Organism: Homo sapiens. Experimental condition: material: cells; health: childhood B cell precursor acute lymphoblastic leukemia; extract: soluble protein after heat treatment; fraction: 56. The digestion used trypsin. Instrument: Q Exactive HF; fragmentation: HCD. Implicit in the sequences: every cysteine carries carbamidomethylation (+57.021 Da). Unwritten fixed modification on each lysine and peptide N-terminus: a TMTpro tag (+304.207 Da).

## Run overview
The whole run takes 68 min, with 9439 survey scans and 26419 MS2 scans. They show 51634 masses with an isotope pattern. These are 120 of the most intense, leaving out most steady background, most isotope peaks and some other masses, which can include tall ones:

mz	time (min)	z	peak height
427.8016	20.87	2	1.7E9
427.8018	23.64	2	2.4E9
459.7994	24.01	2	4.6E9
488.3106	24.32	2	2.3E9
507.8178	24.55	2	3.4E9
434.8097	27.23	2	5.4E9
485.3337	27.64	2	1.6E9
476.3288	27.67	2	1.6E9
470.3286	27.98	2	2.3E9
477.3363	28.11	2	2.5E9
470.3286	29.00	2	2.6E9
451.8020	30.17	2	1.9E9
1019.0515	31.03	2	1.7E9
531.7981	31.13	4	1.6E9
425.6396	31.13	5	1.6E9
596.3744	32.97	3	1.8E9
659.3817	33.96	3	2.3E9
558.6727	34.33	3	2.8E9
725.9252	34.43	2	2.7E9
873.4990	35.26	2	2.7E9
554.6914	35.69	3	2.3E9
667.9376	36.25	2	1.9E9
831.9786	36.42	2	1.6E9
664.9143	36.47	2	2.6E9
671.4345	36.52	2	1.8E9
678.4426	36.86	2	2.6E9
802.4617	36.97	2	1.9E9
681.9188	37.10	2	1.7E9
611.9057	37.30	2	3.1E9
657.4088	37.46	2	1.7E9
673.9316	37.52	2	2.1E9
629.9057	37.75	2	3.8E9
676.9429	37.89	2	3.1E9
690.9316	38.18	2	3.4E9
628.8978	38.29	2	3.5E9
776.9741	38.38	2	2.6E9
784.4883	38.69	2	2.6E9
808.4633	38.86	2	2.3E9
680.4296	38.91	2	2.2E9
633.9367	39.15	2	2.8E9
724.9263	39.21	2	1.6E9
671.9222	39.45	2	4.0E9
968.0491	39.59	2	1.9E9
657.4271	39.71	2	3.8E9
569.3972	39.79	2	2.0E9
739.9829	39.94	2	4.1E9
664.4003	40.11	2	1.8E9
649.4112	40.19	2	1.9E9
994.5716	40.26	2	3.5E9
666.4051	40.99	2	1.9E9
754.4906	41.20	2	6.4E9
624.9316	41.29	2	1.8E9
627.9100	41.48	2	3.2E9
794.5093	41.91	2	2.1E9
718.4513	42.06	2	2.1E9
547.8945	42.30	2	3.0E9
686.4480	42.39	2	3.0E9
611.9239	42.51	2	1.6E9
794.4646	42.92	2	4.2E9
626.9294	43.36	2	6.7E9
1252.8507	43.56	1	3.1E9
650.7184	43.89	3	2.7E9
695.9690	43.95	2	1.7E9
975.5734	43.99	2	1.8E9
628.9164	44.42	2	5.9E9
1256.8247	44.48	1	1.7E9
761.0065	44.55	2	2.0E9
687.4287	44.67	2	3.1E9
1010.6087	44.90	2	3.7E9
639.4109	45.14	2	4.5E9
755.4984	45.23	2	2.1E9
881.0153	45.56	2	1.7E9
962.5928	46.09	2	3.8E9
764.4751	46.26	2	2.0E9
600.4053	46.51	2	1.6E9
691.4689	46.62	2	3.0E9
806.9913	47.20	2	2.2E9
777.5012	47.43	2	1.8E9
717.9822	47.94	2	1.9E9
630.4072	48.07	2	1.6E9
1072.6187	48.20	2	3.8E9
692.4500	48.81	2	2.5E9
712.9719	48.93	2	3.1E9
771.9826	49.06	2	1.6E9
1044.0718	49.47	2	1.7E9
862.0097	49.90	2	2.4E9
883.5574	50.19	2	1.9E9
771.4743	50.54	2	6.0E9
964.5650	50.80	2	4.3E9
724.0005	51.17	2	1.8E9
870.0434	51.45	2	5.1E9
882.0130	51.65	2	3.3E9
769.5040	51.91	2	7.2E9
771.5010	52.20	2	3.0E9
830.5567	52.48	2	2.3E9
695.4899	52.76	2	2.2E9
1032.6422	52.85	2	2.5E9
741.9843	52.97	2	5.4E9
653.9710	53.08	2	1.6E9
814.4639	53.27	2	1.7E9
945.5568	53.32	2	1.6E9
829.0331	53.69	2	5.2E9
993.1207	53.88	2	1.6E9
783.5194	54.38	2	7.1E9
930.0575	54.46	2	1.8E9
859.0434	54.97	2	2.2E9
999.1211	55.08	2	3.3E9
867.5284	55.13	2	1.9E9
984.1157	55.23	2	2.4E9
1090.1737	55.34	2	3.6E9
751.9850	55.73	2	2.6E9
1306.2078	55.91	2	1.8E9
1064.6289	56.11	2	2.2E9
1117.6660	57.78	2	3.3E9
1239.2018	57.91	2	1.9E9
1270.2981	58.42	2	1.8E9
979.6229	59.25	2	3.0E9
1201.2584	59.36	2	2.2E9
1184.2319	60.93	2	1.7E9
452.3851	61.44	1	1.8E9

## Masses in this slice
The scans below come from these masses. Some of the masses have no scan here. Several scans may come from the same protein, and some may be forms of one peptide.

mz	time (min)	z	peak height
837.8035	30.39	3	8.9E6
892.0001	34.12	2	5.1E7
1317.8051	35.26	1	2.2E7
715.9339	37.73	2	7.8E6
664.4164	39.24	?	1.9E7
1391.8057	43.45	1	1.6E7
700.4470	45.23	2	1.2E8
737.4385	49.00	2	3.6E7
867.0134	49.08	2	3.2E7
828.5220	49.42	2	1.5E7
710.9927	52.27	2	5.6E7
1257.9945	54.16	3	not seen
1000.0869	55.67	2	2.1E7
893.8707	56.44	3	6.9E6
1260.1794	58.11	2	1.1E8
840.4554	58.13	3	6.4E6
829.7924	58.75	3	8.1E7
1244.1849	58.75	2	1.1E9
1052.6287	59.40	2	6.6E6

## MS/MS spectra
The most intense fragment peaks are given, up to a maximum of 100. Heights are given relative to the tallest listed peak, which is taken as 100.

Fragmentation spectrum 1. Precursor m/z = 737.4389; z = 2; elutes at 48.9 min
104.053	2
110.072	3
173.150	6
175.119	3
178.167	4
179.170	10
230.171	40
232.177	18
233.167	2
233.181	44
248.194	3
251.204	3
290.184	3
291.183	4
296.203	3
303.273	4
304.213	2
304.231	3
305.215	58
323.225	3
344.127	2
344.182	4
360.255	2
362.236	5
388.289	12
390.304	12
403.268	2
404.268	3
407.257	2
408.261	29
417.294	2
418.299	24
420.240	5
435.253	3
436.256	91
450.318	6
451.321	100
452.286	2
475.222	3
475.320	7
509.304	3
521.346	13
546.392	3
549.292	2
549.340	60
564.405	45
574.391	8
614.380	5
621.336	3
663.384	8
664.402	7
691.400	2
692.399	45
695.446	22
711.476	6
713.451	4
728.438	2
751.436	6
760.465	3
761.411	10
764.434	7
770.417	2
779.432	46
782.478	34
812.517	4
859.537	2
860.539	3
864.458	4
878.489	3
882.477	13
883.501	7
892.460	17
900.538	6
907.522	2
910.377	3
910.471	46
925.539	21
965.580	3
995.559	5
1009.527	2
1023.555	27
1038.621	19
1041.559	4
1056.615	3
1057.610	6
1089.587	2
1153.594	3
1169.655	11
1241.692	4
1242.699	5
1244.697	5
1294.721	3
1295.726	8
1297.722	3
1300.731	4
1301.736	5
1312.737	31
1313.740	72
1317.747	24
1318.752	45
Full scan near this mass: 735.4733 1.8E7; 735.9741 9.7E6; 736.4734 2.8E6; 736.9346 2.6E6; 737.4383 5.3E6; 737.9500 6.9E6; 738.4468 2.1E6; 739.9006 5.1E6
Proposed peptide: MLE[+14.0157]AM[+15.9949]IK (probable)
From: MICAL-like protein 1 (MICALL1, Q8N3F8)
Assignments:
y1+: 451.321
y2+: 564.405
y4+: 782.478
y5+: 925.539
y6+: 1038.621
b1+: 436.256
b2+: 549.340
b3+: 692.399
b5+: 910.471
b6+: 1023.555
y2-H2O+: 546.392
y5-H2O+: 907.522
b5-H2O+: 892.460
a1+: 408.261
a2+: 521.346
a3+: 664.402
a5+: 882.477
a6+: 995.559
p-H2O++: 728.438
internal LE[+14.0157]AM[+15.9949]: 475.222
M immonium: 104.053
whole tag: 305.215

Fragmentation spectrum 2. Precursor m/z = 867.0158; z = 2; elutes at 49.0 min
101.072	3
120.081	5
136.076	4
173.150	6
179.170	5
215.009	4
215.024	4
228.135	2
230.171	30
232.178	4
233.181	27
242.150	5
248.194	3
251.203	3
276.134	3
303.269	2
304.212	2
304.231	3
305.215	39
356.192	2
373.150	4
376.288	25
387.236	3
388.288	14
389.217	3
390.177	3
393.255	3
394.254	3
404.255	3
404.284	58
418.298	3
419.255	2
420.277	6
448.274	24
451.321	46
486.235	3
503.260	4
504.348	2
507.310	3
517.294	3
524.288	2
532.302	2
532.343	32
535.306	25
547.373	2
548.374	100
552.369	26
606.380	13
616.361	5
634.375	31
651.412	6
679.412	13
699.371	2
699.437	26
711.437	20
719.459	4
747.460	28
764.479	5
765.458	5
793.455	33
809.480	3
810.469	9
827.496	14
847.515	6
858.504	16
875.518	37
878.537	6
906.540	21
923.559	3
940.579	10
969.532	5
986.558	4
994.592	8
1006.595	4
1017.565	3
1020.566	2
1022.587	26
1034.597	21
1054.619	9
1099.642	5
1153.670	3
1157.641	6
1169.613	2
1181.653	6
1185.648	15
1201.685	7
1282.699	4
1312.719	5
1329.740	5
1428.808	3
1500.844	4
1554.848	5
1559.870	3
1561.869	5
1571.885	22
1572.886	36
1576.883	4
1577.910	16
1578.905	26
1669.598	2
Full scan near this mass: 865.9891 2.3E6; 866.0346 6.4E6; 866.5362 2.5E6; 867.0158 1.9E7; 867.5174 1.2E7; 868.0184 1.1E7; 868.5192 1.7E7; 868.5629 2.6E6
Proposed peptide: VQFNLQFTK (confident)
From: Spindle assembly abnormal protein 6 homolog (SASS6, Q6UVJ0)
Assignments:
y1+: 451.321
y2+: 552.369
y3+: 699.437
y4+: 827.496
y5+: 940.579
y6+: 1054.619
y7+: 1201.685
y8+: 1329.740
b1+: 404.284
b2+: 532.343
b3+: 679.412
b4+: 793.455
b5+: 906.540
b6+: 1034.597
y4-H2O+: 809.480
y4-NH3+: 810.469
y5-NH3+: 923.559
y8-NH3+: 1312.719
b6-NH3+: 1017.565
a1+: 376.288
a2+: 504.348
a3+: 651.412
a4+: 765.458
p-NH3++: 858.504
internal NLQ: 356.192
internal LQF: 389.217
internal QFN: 390.177
internal QFNL: 503.260
Q immonium: 101.072
F immonium: 120.081
whole tag: 305.215

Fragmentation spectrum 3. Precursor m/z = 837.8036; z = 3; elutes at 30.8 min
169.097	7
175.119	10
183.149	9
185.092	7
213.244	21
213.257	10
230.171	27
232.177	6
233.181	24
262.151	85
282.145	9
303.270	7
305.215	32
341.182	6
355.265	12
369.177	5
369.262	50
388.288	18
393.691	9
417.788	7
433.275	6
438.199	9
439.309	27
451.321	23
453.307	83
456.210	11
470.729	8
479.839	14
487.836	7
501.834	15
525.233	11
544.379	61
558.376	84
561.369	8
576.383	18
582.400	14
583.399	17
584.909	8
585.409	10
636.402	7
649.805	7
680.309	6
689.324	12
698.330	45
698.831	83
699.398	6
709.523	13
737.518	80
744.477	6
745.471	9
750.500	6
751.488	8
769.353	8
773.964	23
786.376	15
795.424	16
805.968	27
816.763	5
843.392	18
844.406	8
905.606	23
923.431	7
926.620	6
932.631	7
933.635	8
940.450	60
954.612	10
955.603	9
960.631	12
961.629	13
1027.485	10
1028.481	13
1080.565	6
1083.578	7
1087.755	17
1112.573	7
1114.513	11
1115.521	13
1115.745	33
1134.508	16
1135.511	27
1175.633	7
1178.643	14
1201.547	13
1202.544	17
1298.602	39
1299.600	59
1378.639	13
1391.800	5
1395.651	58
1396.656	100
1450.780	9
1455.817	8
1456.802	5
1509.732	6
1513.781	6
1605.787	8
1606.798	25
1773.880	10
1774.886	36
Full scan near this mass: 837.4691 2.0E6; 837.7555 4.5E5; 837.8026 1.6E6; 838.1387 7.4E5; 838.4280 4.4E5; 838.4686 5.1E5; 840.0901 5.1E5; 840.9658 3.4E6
Proposed peptide: KPAPLPPSSSPGPPSQDSR selected as M+1 (confident)
From: MICAL-like protein 1 (MICALL1, Q8N3F8)
Assignments:
y1+: 175.119
y2+: 262.151
y6+: 689.324
y7+: 786.376
y7++: 393.691
y8+: 843.392
y9+: 940.450
y9++: 470.729
y10+: 1027.485
y11+: 1114.513
y12+: 1201.547
y13+: 1298.602
y13++: 649.805
y14+: 1395.651
y14++: 698.330
y16+: 1605.787
y18+: 1773.880
b1+: 737.518
b1++: 369.262
b2++: 417.788
b3+: 905.606
b3++: 453.307
b4++: 501.834
b5+: 1115.745
b5++: 558.376
y7-NH3+: 769.353
y9-NH3+: 923.431
a1+: 709.523
a5+: 1087.755
internal PA: 169.097
internal PS: 185.092
internal PPS: 282.145
internal PPSS: 369.177
internal PPSSS: 456.210
internal PPSQD: 525.233
whole tag: 305.215
y14++ 13C: 698.831
y10+ 13C: 1028.481
y11+ 13C: 1115.521
y12+ 13C: 1202.544
y13+ 13C: 1299.600
y14+ 13C: 1396.656
y16+ 13C: 1606.798
y18+ 13C: 1774.886

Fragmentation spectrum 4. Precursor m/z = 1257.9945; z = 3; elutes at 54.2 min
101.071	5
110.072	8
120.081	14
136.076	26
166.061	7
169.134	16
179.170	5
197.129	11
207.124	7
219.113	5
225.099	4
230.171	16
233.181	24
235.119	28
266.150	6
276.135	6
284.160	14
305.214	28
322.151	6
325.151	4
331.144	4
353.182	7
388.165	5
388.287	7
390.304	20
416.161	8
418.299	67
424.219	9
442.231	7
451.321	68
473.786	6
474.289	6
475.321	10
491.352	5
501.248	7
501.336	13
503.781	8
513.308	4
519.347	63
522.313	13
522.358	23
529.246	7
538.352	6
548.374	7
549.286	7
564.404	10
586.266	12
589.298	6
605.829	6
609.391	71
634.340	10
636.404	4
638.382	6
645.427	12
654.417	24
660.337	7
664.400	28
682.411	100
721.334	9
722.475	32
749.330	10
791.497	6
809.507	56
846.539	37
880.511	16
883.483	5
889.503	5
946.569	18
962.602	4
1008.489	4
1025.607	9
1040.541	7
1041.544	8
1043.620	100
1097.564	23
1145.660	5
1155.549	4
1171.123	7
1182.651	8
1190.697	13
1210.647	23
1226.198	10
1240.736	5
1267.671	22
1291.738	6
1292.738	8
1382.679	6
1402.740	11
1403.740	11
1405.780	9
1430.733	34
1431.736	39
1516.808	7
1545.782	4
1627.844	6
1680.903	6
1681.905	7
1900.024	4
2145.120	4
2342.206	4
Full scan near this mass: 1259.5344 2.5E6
Proposed peptide: LTYPTCGIGYPVSSAFAFQNTFPHSISAK selected as M+2 (confident)
From: Spindle assembly abnormal protein 6 homolog (SASS6, Q6UVJ0)
Assignments:
y1+: 451.321
y2+: 522.358
y3+: 609.391
y4+: 722.475
y5+: 809.507
y6+: 946.569
y6++: 473.786
y7+: 1043.620
y7++: 522.313
y8+: 1190.697
y9+: 1291.738
y10+: 1405.780
y12+: 1680.903
b1+: 418.299
b2+: 519.347
b3+: 682.411
b5+: 880.511
b6+: 1040.541
b7+: 1097.564
b8+: 1210.647
b9+: 1267.671
b10+: 1430.733
y5-H2O+: 791.497
y7-H2O+: 1025.607
y7-H2O++: 513.308
y11-NH3+: 1516.808
b2-H2O+: 501.336
b3-H2O+: 664.400
a1+: 390.304
a2+: 491.352
a3+: 654.417
a8+: 1182.651
a10+: 1402.740
internal PV-CO: 169.134
internal PV: 197.129
internal PH-CO: 207.124
internal AF: 219.113
internal HS: 225.099
internal PH: 235.119
internal PVS-H2O: 266.150
internal FQ: 276.135
internal PVS: 284.160
internal PHS: 322.151
internal CGI: 331.144
internal CGIG: 388.165
internal PTCG: 416.161
internal PVSSA: 442.231
internal PTCGI: 529.246
internal PTCGIG: 586.266
internal PVSSAF: 589.298
Q immonium: 101.071
H immonium: 110.072
F immonium: 120.081
Y immonium: 136.076
whole tag: 305.214
y6++ 13C: 474.289
b6+ 13C: 1041.544
y9+ 13C: 1292.738
a10+ 13C: 1403.740
b10+ 13C: 1431.736
y12+ 13C: 1681.905

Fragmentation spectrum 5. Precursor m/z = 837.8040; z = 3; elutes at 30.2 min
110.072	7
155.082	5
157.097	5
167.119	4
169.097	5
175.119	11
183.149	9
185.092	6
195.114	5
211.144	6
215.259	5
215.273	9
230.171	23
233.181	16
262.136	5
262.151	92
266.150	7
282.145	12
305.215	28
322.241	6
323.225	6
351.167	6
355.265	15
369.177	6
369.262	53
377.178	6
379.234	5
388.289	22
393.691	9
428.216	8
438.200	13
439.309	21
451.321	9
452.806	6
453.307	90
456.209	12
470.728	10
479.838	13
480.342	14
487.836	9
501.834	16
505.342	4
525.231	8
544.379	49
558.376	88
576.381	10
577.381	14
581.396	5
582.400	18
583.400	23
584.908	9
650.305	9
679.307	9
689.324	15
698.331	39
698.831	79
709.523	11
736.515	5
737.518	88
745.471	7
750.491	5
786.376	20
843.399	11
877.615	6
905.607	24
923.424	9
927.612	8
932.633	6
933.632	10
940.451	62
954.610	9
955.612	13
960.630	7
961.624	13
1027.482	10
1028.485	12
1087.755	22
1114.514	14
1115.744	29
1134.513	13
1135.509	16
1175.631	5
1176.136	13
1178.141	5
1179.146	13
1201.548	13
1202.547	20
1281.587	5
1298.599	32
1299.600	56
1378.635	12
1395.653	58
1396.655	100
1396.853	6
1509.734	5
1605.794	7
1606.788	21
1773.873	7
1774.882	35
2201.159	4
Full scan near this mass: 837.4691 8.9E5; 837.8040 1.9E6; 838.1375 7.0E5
Proposed peptide: KPAPLPPSSSPGPPSQDSR selected as M+1 (confident)
From: MICAL-like protein 1 (MICALL1, Q8N3F8)
Assignments:
y1+: 175.119
y2+: 262.151
y3+: 377.178
y6+: 689.324
y7+: 786.376
y7++: 393.691
y8+: 843.399
y9+: 940.451
y9++: 470.728
y10+: 1027.482
y11+: 1114.514
y12+: 1201.548
y13+: 1298.599
y14+: 1395.653
y14++: 698.331
y16+: 1605.794
y18+: 1773.873
b1+: 737.518
b1++: 369.262
b3+: 905.607
b3++: 453.307
b4++: 501.834
b5+: 1115.744
b5++: 558.376
y9-NH3+: 923.424
y14-NH3+: 1378.635
a1+: 709.523
a3+: 877.615
a5+: 1087.755
internal PG: 155.082
internal PS-CO: 157.097
internal PP-CO: 167.119
internal PA: 169.097
internal PL-CO: 183.149
internal PS: 185.092
internal PP: 195.114
internal PL: 211.144
internal PAP: 266.150
internal PPS: 282.145
internal PPSS: 369.177
internal PAPL: 379.234
internal PPSSS: 456.209
internal PPSQD: 525.231
whole tag: 305.215
y14++ 13C: 698.831
y10+ 13C: 1028.485
y12+ 13C: 1202.547
y13+ 13C: 1299.600
y14+ 13C: 1396.655
y16+ 13C: 1606.788
y18+ 13C: 1774.882

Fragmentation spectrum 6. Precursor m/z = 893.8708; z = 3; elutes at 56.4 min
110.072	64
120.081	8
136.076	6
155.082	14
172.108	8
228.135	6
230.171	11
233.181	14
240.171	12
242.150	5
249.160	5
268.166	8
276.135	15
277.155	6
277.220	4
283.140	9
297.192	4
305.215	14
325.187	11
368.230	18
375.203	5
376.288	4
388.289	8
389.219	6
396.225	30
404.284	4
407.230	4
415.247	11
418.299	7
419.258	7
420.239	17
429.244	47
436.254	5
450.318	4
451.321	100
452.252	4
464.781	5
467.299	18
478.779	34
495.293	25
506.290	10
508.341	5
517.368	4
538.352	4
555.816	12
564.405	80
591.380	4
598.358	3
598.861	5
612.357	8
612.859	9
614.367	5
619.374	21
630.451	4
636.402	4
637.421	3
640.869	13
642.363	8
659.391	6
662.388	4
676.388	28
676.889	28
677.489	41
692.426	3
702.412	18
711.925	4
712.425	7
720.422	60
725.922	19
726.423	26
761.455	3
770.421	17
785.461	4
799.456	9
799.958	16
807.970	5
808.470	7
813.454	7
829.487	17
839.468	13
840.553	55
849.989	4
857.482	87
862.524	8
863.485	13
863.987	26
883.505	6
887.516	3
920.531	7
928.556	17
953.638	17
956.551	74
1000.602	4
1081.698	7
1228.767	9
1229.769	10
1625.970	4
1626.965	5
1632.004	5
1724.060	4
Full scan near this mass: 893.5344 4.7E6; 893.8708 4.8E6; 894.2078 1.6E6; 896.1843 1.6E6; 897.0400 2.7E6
Proposed peptide: NSLTHVPGIGAVFQIYIIK selected as M+1 (confident)
From: Citron Rho-interacting kinase (CIT, O14578)
Assignments:
y1+: 451.321
y2+: 564.405
y3+: 677.489
y4+: 840.553
y5+: 953.638
y6+: 1081.698
y7+: 1228.767
b1+: 419.258
b2+: 506.290
b3+: 619.374
b4+: 720.422
b5+: 857.482
b5++: 429.244
b6+: 956.551
b6++: 478.779
b8++: 555.816
b9++: 612.357
b10++: 640.869
b11++: 676.388
b12++: 725.922
b13++: 799.456
b14++: 863.485
b4-H2O+: 702.412
b5-H2O+: 839.468
b5-H2O++: 420.239
a3+: 591.380
a4+: 692.426
a5+: 829.487
a6+: 928.556
internal PG: 155.082
internal GIG: 228.135
internal QI: 242.150
internal IY-CO: 249.160
internal PGI: 268.166
internal FQ: 276.135
internal IY: 277.155
internal PGIG: 325.187
internal VFQ: 375.203
internal FQI: 389.219
internal PGIGA: 396.225
internal PGIGAV: 495.293
H immonium: 110.072
F immonium: 120.081
Y immonium: 136.076
whole tag: 305.215
b9++ 13C: 612.859
b11++ 13C: 676.889
b12++ 13C: 726.423
b13++ 13C: 799.958
b14++ 13C: 863.987
y7+ 13C: 1229.769

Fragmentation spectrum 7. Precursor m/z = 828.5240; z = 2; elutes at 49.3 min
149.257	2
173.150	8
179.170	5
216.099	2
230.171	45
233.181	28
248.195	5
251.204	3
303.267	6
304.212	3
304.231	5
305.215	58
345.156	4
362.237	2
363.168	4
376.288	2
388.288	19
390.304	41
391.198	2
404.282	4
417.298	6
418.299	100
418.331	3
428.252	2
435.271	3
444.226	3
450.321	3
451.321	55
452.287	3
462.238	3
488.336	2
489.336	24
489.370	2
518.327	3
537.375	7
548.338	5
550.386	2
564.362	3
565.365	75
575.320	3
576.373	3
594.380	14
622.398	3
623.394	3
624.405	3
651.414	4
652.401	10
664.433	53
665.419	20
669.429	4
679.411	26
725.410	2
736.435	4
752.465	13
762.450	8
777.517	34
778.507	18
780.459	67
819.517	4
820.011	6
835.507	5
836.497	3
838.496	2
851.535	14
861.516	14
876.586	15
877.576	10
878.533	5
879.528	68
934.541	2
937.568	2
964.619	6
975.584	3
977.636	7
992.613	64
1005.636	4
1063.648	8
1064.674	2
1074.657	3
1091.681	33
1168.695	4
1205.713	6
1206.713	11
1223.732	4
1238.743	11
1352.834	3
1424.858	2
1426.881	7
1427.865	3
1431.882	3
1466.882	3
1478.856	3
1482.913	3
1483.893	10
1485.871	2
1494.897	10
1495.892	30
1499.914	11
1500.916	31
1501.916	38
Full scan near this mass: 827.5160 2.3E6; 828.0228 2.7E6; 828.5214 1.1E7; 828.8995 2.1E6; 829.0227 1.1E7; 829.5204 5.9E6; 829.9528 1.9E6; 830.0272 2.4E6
Proposed peptide: LFNTVIVNK (confident)
From: Autism susceptibility gene 2 protein (AUTS2, Q8WXX7)
Assignments:
y1+: 451.321
y3+: 664.433
y4+: 777.517
y5+: 876.586
y6+: 977.636
y8+: 1238.743
b1+: 418.299
b2+: 565.365
b3+: 679.411
b4+: 780.459
b5+: 879.528
b6+: 992.613
b7+: 1091.681
b8+: 1205.713
y2-NH3+: 548.338
b4-H2O+: 762.450
b5-H2O+: 861.516
b6-NH3+: 975.584
b7-NH3+: 1074.657
a1+: 390.304
a2+: 537.375
a3+: 651.414
a4+: 752.465
a5+: 851.535
a6+: 964.619
p-H2O++: 819.517
p-NH3++: 820.011
internal NT: 216.099
internal FNT-H2O: 345.156
internal FNT: 363.168
internal NTVI: 428.252
internal FNTV: 462.238
whole tag: 305.215

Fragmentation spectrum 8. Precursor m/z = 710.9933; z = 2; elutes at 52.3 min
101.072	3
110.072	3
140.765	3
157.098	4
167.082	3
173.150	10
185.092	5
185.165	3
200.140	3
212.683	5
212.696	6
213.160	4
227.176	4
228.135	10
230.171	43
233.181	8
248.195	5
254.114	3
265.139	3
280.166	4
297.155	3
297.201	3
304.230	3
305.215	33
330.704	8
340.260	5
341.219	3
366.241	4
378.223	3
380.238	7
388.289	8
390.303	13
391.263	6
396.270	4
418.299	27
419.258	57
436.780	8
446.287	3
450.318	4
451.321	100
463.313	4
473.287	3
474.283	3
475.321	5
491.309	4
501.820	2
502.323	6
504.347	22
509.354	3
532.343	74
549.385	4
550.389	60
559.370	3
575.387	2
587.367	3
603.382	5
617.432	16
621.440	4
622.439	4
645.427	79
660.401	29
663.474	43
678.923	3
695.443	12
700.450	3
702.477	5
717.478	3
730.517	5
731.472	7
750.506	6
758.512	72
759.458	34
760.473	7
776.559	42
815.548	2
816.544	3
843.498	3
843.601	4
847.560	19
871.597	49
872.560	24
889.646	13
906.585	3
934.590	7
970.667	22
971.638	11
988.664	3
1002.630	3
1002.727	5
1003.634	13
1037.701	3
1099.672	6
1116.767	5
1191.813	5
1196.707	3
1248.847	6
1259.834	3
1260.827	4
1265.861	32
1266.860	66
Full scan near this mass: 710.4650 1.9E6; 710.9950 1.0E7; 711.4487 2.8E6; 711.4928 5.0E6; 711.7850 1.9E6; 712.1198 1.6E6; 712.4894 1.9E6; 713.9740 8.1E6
Proposed peptide: NLILLVK (confident)
From: 2'-5'-oligoadenylate synthase 3 (OAS3, Q9Y6K5)
Assignments:
y1+: 451.321
y2+: 550.389
y3+: 663.474
y4+: 776.559
y5+: 889.646
y6+: 1002.727
b1+: 419.258
b2+: 532.343
b3+: 645.427
b4+: 758.512
b5+: 871.597
b6+: 970.667
a1+: 391.263
a2+: 504.347
a3+: 617.432
a4+: 730.517
a5+: 843.601
p-NH3++: 702.477
internal LV-CO: 185.165
internal LV: 213.160
internal LI: 227.176
internal LIL: 340.260
whole tag: 305.215

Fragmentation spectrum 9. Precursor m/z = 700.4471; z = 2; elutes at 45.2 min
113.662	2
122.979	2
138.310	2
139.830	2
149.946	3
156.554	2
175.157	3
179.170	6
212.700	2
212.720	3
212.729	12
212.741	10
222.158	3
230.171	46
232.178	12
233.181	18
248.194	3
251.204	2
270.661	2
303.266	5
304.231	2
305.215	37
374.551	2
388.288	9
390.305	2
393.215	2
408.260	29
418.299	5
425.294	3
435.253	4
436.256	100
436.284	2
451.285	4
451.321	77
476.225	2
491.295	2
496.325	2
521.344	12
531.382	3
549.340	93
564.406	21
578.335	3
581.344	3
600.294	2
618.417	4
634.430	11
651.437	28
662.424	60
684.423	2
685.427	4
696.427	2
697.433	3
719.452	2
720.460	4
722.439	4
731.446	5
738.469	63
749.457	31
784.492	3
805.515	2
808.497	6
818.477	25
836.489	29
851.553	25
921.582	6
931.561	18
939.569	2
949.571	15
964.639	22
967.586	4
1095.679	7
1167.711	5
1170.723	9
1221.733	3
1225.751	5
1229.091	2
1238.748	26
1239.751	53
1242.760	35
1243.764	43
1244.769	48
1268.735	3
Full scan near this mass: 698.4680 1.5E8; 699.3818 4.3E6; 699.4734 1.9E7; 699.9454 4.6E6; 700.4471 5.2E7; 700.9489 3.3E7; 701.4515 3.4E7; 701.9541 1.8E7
Proposed peptide: MLISSIK (confident)
From: Inositol monophosphatase 1 (IMPA1, P29218)
Assignments:
y1+: 451.321
y2+: 564.406
y3+: 651.437
y4+: 738.469
y5+: 851.553
y6+: 964.639
b1+: 436.256
b2+: 549.340
b3+: 662.424
b4+: 749.457
b5+: 836.489
b6+: 949.571
y4-H2O+: 720.460
b4-H2O+: 731.446
b5-H2O+: 818.477
b6-H2O+: 931.561
a1+: 408.260
a2+: 521.344
a3+: 634.430
a5+: 808.497
a6+: 921.582
whole tag: 305.215

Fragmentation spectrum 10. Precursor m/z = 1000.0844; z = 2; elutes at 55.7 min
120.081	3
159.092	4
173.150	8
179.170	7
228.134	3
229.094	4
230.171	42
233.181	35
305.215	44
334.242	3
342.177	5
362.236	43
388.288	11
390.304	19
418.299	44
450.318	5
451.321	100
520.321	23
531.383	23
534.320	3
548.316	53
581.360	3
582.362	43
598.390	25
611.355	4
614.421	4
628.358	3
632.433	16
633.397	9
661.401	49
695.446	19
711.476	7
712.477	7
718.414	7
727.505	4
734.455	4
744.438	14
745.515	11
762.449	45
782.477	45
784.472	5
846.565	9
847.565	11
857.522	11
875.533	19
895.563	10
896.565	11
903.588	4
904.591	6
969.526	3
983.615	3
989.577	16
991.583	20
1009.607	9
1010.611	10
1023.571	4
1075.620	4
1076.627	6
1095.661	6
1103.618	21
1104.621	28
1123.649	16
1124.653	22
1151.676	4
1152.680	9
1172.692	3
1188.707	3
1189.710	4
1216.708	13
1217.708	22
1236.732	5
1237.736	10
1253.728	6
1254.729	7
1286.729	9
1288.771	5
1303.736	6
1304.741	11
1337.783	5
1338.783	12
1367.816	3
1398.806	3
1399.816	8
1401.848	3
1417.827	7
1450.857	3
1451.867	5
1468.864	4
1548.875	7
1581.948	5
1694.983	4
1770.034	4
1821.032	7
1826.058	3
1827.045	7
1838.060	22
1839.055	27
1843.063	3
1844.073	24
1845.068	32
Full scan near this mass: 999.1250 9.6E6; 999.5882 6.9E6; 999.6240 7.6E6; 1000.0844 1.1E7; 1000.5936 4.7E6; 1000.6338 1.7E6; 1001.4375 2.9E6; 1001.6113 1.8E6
Proposed peptide: GWLTINNISLMK selected as M+1 (probable)
From: Dynamin-2 (DNM2, P50570)
Assignments:
y1+: 451.321
y2+: 582.362
y3+: 695.446
y4+: 782.477
y5+: 895.563
y6+: 1009.607
y7+: 1123.649
y8+: 1236.732
y9+: 1337.783
y10+: 1450.857
b1+: 362.236
b2+: 548.316
b3+: 661.401
b4+: 762.449
b5+: 875.533
b6+: 989.577
b7+: 1103.618
b8+: 1216.708
b9+: 1303.736
b4-H2O+: 744.438
b5-H2O+: 857.522
b10-H2O+: 1398.806
a1+: 334.242
a2+: 520.321
a4+: 734.455
a7+: 1075.620
a8+: 1188.707
internal IN: 228.134
internal NN: 229.094
internal INN: 342.177
W immonium: 159.092
whole tag: 305.215
y5+ 13C: 896.565
y6+ 13C: 1010.611
a7+ 13C: 1076.627
b7+ 13C: 1104.621
y7+ 13C: 1124.653
a8+ 13C: 1189.710
b8+ 13C: 1217.708
y8+ 13C: 1237.736
b9+ 13C: 1304.741
y9+ 13C: 1338.783
b10-H2O+ 13C: 1399.816
y10+ 13C: 1451.867

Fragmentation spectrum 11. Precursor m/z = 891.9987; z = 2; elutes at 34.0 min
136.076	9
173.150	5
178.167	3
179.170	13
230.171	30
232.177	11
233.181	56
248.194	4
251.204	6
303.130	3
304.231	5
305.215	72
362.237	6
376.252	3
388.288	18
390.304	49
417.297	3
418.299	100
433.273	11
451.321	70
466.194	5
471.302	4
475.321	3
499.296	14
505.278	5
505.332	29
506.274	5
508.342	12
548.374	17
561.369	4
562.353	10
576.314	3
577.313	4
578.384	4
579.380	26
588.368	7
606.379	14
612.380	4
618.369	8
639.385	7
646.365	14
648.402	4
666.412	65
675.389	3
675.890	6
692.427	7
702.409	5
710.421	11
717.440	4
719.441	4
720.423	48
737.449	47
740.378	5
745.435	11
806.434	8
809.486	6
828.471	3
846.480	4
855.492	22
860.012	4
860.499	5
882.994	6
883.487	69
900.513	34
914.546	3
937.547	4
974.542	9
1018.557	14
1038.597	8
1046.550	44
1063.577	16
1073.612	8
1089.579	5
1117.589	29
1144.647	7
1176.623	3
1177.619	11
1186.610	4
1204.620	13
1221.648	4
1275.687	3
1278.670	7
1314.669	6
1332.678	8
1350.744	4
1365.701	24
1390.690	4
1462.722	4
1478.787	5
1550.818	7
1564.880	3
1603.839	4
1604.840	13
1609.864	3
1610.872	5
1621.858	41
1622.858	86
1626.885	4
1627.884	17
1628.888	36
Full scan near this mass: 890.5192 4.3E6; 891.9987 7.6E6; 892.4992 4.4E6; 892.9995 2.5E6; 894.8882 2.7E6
Proposed peptide: ISTNYYASQK (confident)
From: Endoplasmin (HSP90B1, P14625)
Assignments:
y1+: 451.321
y2+: 579.380
y3+: 666.412
y4+: 737.449
y5+: 900.513
y6+: 1063.577
y7+: 1177.619
y8+: 1278.670
y9+: 1365.701
b1+: 418.299
b2+: 505.332
b3+: 606.379
b4+: 720.423
b5+: 883.487
b6+: 1046.550
b7+: 1117.589
b8+: 1204.620
b9+: 1332.678
y2-H2O+: 561.369
y2-NH3+: 562.353
y3-H2O+: 648.402
y4-H2O+: 719.441
b3-H2O+: 588.368
b4-H2O+: 702.409
b8-H2O+: 1186.610
b9-H2O+: 1314.669
a1+: 390.304
a3+: 578.384
a4+: 692.427
a5+: 855.492
a6+: 1018.557
a8+: 1176.623
p-H2O++: 882.994
internal STN: 303.130
internal STNY: 466.194
Y immonium: 136.076
whole tag: 305.215

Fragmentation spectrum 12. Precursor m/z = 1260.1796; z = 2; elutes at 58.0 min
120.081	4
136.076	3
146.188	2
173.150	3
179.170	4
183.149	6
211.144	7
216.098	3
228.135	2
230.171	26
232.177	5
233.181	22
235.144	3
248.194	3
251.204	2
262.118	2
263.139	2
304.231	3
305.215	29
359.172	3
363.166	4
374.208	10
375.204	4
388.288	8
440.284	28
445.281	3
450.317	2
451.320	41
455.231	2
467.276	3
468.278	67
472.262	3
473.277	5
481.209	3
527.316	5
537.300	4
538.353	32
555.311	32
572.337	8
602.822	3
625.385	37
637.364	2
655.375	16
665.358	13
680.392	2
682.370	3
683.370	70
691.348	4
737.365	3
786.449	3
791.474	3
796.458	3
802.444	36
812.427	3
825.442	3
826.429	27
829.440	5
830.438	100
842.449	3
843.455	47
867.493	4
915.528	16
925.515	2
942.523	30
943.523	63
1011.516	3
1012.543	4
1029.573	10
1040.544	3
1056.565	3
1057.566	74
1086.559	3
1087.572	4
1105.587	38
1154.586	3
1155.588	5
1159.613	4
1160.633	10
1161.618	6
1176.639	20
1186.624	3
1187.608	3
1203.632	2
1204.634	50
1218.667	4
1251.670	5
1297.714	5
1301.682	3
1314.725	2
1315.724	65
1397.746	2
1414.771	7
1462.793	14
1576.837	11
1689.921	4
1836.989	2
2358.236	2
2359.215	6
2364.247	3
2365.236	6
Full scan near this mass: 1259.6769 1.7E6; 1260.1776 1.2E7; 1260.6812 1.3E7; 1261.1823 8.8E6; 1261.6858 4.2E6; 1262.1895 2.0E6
Proposed peptide: YSQFINFPIYVW[+31.9898]SSK (probable)
From: Endoplasmin (HSP90B1, P14625)
Assignments:
y1+: 451.320
y2+: 538.353
y3+: 625.385
y4+: 843.455
y5+: 942.523
y6+: 1105.587
y7+: 1218.667
y8+: 1315.724
y9+: 1462.793
y10+: 1576.837
y11+: 1689.921
y12+: 1836.989
b1+: 468.278
b2+: 555.311
b3+: 683.370
b4+: 830.438
b5+: 943.523
b6+: 1057.566
b7+: 1204.634
b8+: 1301.682
b9+: 1414.771
y4-H2O+: 825.442
y4-NH3+: 826.429
y6-H2O+: 1087.572
y8-H2O+: 1297.714
b2-H2O+: 537.300
b3-H2O+: 665.358
b4-H2O+: 812.427
b5-H2O+: 925.515
b6-NH3+: 1040.544
b7-H2O+: 1186.624
b7-NH3+: 1187.608
b9-NH3+: 1397.746
a1+: 440.284
a2+: 527.316
a3+: 655.375
a4+: 802.444
a5+: 915.528
a6+: 1029.573
a7+: 1176.639
p-NH3++: 1251.670
internal PI-CO: 183.149
internal PI: 211.144
internal SQ: 216.098
internal IN: 228.135
internal YV-CO: 235.144
internal NF: 262.118
internal YV: 263.139
internal NFP: 359.172
internal SQF: 363.166
internal PIY: 374.208
internal FIN: 375.204
internal PIYV: 473.277
internal YVW[+31.9898]: 481.209
internal PIYVW[+31.9898]: 691.348
F immonium: 120.081
Y immonium: 136.076
whole tag: 305.215

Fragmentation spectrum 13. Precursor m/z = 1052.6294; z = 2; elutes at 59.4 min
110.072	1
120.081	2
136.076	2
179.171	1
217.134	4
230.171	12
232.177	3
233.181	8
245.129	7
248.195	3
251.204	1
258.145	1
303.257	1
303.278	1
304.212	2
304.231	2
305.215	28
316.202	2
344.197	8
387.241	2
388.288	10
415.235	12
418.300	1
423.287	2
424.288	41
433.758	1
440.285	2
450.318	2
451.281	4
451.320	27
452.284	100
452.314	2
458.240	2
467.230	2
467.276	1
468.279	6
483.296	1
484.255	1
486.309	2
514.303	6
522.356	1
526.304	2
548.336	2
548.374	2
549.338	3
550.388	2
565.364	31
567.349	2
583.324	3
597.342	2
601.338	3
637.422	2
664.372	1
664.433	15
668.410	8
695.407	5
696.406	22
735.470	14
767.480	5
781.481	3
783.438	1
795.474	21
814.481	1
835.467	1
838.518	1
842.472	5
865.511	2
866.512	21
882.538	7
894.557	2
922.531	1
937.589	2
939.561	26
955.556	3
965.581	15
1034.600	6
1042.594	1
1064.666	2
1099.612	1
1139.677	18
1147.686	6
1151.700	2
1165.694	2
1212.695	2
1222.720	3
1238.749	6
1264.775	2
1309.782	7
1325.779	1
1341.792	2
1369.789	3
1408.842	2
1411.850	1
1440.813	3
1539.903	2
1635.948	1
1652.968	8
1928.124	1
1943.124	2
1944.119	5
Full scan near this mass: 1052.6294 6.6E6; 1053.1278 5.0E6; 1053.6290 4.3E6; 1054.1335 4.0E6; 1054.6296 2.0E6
Proposed peptide: FPFVAVSIGFAVNK (confident)
From: Inositol monophosphatase 1 (IMPA1, P29218)
Assignments:
y1+: 451.320
y2+: 565.364
y3+: 664.433
y4+: 735.470
y5+: 882.538
y6+: 939.561
y8+: 1139.677
y9+: 1238.749
y10+: 1309.782
y11+: 1408.842
y13+: 1652.968
b1+: 452.284
b2+: 549.338
b3+: 696.406
b4+: 795.474
b5+: 866.512
b6+: 965.581
b8+: 1165.694
b9+: 1222.720
b10+: 1369.789
b11+: 1440.813
b12+: 1539.903
y2-NH3+: 548.336
y5-NH3+: 865.511
y6-NH3+: 922.531
b7-H2O+: 1034.600
b8-H2O+: 1147.686
a1+: 424.288
a3+: 668.410
a4+: 767.480
a5+: 838.518
a6+: 937.589
a10+: 1341.792
internal PF-CO: 217.134
internal PF: 245.129
internal AVS: 258.145
internal PFV: 344.197
internal PFVA: 415.235
internal PFVAV: 514.303
internal PFVAVS: 601.338
F immonium: 120.081
whole tag: 305.215

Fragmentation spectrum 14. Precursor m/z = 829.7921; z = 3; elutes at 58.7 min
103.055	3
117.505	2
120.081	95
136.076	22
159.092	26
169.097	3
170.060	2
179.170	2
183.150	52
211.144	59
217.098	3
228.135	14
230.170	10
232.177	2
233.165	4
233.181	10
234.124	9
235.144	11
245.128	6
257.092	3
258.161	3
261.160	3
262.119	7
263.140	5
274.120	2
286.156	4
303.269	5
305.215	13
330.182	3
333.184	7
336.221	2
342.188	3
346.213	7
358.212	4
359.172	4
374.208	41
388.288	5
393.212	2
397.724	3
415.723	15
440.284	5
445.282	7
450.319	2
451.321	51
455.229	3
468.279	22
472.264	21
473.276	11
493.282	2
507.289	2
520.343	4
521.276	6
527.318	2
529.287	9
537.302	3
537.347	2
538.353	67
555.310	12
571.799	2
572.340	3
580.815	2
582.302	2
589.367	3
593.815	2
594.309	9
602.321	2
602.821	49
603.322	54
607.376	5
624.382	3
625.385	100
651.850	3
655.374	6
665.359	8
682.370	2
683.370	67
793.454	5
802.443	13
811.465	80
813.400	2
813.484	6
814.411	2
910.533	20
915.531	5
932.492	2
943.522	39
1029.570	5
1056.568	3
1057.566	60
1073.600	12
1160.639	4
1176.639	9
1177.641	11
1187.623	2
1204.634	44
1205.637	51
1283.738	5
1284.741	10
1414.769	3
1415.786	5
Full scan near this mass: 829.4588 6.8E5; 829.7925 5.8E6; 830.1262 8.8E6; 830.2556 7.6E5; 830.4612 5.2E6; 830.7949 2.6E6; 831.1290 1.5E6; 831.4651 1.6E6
Compared with scan 12, this peptide measures about 31.99 Da lighter. Recurring here: that scan's b3+, b5+, b6+, b7+, b9+, y1+, y2+ and y3+. Shifted by that mass: that scan's y4+ to 811.465, y5+ to 910.533, y6+ to 1073.600, y8+ to 1283.738.
Proposed peptide: YSQFINFPIYVWSSK (confident)
From: Endoplasmin (HSP90B1, P14625)
Assignments:
y1+: 451.321
y2+: 538.353
y3+: 625.385
y4+: 811.465
y5+: 910.533
y6+: 1073.600
y6++: 537.302
y8+: 1283.738
b1+: 468.279
b2+: 555.310
b3+: 683.370
b5+: 943.522
b6+: 1057.566
b7+: 1204.634
b9+: 1414.769
y2-H2O+: 520.343
y3-H2O+: 607.376
y4-H2O+: 793.454
y4-NH3++: 397.724
y6-NH3+: 1056.568
b3-H2O+: 665.359
a1+: 440.284
a2+: 527.318
a3+: 655.374
a5+: 915.531
a6+: 1029.570
a7+: 1176.639
internal PI-CO: 183.150
internal PI: 211.144
internal IN: 228.135
internal FI-CO: 233.165
internal NF-CO: 234.124
internal YV-CO: 235.144
internal FP: 245.128
internal VW-CO: 258.161
internal FI: 261.160
internal NF: 262.119
internal YV: 263.140
internal WS: 274.120
internal VW: 286.156
internal FPI: 358.212
internal NFP: 359.172
internal PIY: 374.208
internal PIYV: 473.276
internal FPIY: 521.276
F immonium: 120.081
Y immonium: 136.076
W immonium: 159.092
whole tag: 305.215
a7+ 13C: 1177.641
b7+ 13C: 1205.637

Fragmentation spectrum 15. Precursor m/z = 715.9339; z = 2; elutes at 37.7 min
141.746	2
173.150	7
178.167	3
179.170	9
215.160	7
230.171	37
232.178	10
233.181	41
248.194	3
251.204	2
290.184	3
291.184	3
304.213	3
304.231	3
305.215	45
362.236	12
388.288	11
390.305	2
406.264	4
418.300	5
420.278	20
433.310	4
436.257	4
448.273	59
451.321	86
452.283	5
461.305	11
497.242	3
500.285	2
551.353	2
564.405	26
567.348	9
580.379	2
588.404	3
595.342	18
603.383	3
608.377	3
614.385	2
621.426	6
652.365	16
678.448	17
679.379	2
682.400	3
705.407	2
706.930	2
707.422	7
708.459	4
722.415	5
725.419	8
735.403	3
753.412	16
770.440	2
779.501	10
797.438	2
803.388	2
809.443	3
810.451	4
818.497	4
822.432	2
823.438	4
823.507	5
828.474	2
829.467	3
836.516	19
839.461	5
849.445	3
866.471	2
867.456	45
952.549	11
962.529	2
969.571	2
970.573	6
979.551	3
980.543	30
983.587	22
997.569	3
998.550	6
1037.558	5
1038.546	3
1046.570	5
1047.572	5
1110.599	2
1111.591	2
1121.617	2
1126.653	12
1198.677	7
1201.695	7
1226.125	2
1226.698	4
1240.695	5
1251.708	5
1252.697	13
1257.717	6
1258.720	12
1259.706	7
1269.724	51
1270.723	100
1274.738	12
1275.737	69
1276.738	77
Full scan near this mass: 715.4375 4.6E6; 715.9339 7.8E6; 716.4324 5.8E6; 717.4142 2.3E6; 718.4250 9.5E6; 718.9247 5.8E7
Proposed peptide: E[+14.0157]FGTNIK (probable)
From: Endoplasmin (HSP90B1, P14625) (or a close relative)
Assignments:
y1+: 451.321
y2+: 564.405
y3+: 678.448
y4+: 779.501
y5+: 836.516
y6+: 983.587
b1+: 448.273
b2+: 595.342
b3+: 652.365
b4+: 753.412
b5+: 867.456
b6+: 980.543
y1-H2O+: 433.310
b4-H2O+: 735.403
b5-H2O+: 849.445
b6-H2O+: 962.529
a1+: 420.278
a2+: 567.348
a4+: 725.419
a5+: 839.461
a6+: 952.549
p-H2O++: 706.930
p-NH3++: 707.422
whole tag: 305.215

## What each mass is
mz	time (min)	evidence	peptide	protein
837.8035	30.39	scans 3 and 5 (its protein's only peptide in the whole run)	KPAPLPPSSSPGPPSQDSR selected as M+1	MICALL1 (rests on one peptide)
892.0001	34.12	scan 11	ISTNYYASQK	HSP90B1
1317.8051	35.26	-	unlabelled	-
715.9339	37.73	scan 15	E[+14.0157]FGTNIK	HSP90B1 (or a close relative)
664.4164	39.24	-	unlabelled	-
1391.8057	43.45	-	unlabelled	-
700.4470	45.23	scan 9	MLISSIK	IMPA1
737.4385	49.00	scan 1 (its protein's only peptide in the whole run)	MLE[+14.0157]AM[+15.9949]IK	MICALL1 (rests on one peptide)
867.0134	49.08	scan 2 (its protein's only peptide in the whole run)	VQFNLQFTK	SASS6 (rests on one peptide)
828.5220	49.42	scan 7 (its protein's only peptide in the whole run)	LFNTVIVNK	AUTS2 (rests on one peptide)
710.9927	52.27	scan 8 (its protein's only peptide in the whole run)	NLILLVK	OAS3 (rests on one peptide)
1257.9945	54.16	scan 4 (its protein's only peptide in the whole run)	LTYPTCGIGYPVSSAFAFQNTFPHSISAK selected as M+2	SASS6 (rests on one peptide)
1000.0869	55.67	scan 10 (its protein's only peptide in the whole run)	GWLTINNISLMK selected as M+1	DNM2 (rests on one peptide)
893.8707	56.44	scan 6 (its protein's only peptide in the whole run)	NSLTHVPGIGAVFQIYIIK selected as M+1	CIT (rests on one peptide)
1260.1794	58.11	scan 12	YSQFINFPIYVW[+31.9898]SSK	HSP90B1
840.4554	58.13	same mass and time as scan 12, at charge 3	YSQFINFPIYVW[+31.9898]SSK	HSP90B1
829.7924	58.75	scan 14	YSQFINFPIYVWSSK	HSP90B1
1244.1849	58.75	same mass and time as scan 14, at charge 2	YSQFINFPIYVWSSK	HSP90B1
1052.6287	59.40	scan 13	FPFVAVSIGFAVNK	IMPA1

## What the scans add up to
- Scans 1, 3 and 5: 2 peptides of MICAL-like protein 1 (MICALL1, Q8N3F8). These scans cover residues 382-400 and 815-821 of its 863 residues.
- Scans 2 and 4: 2 peptides of Spindle assembly abnormal protein 6 homolog (SASS6, Q6UVJ0). These scans cover residues 520-548 and 559-567 of its 657 residues.
- Scans 9 and 13: 2 peptides of Inositol monophosphatase 1 (IMPA1, P29218). These scans cover residues 53-59 and 102-115 of its 277 residues.
- Scans 11, 12, 14 and 15: 3 peptides of Endoplasmin (HSP90B1, P14625). These scans cover residues 271-285, 487-493 and 673-682 of its 803 residues. 1 of the peptides could also come from a close relative.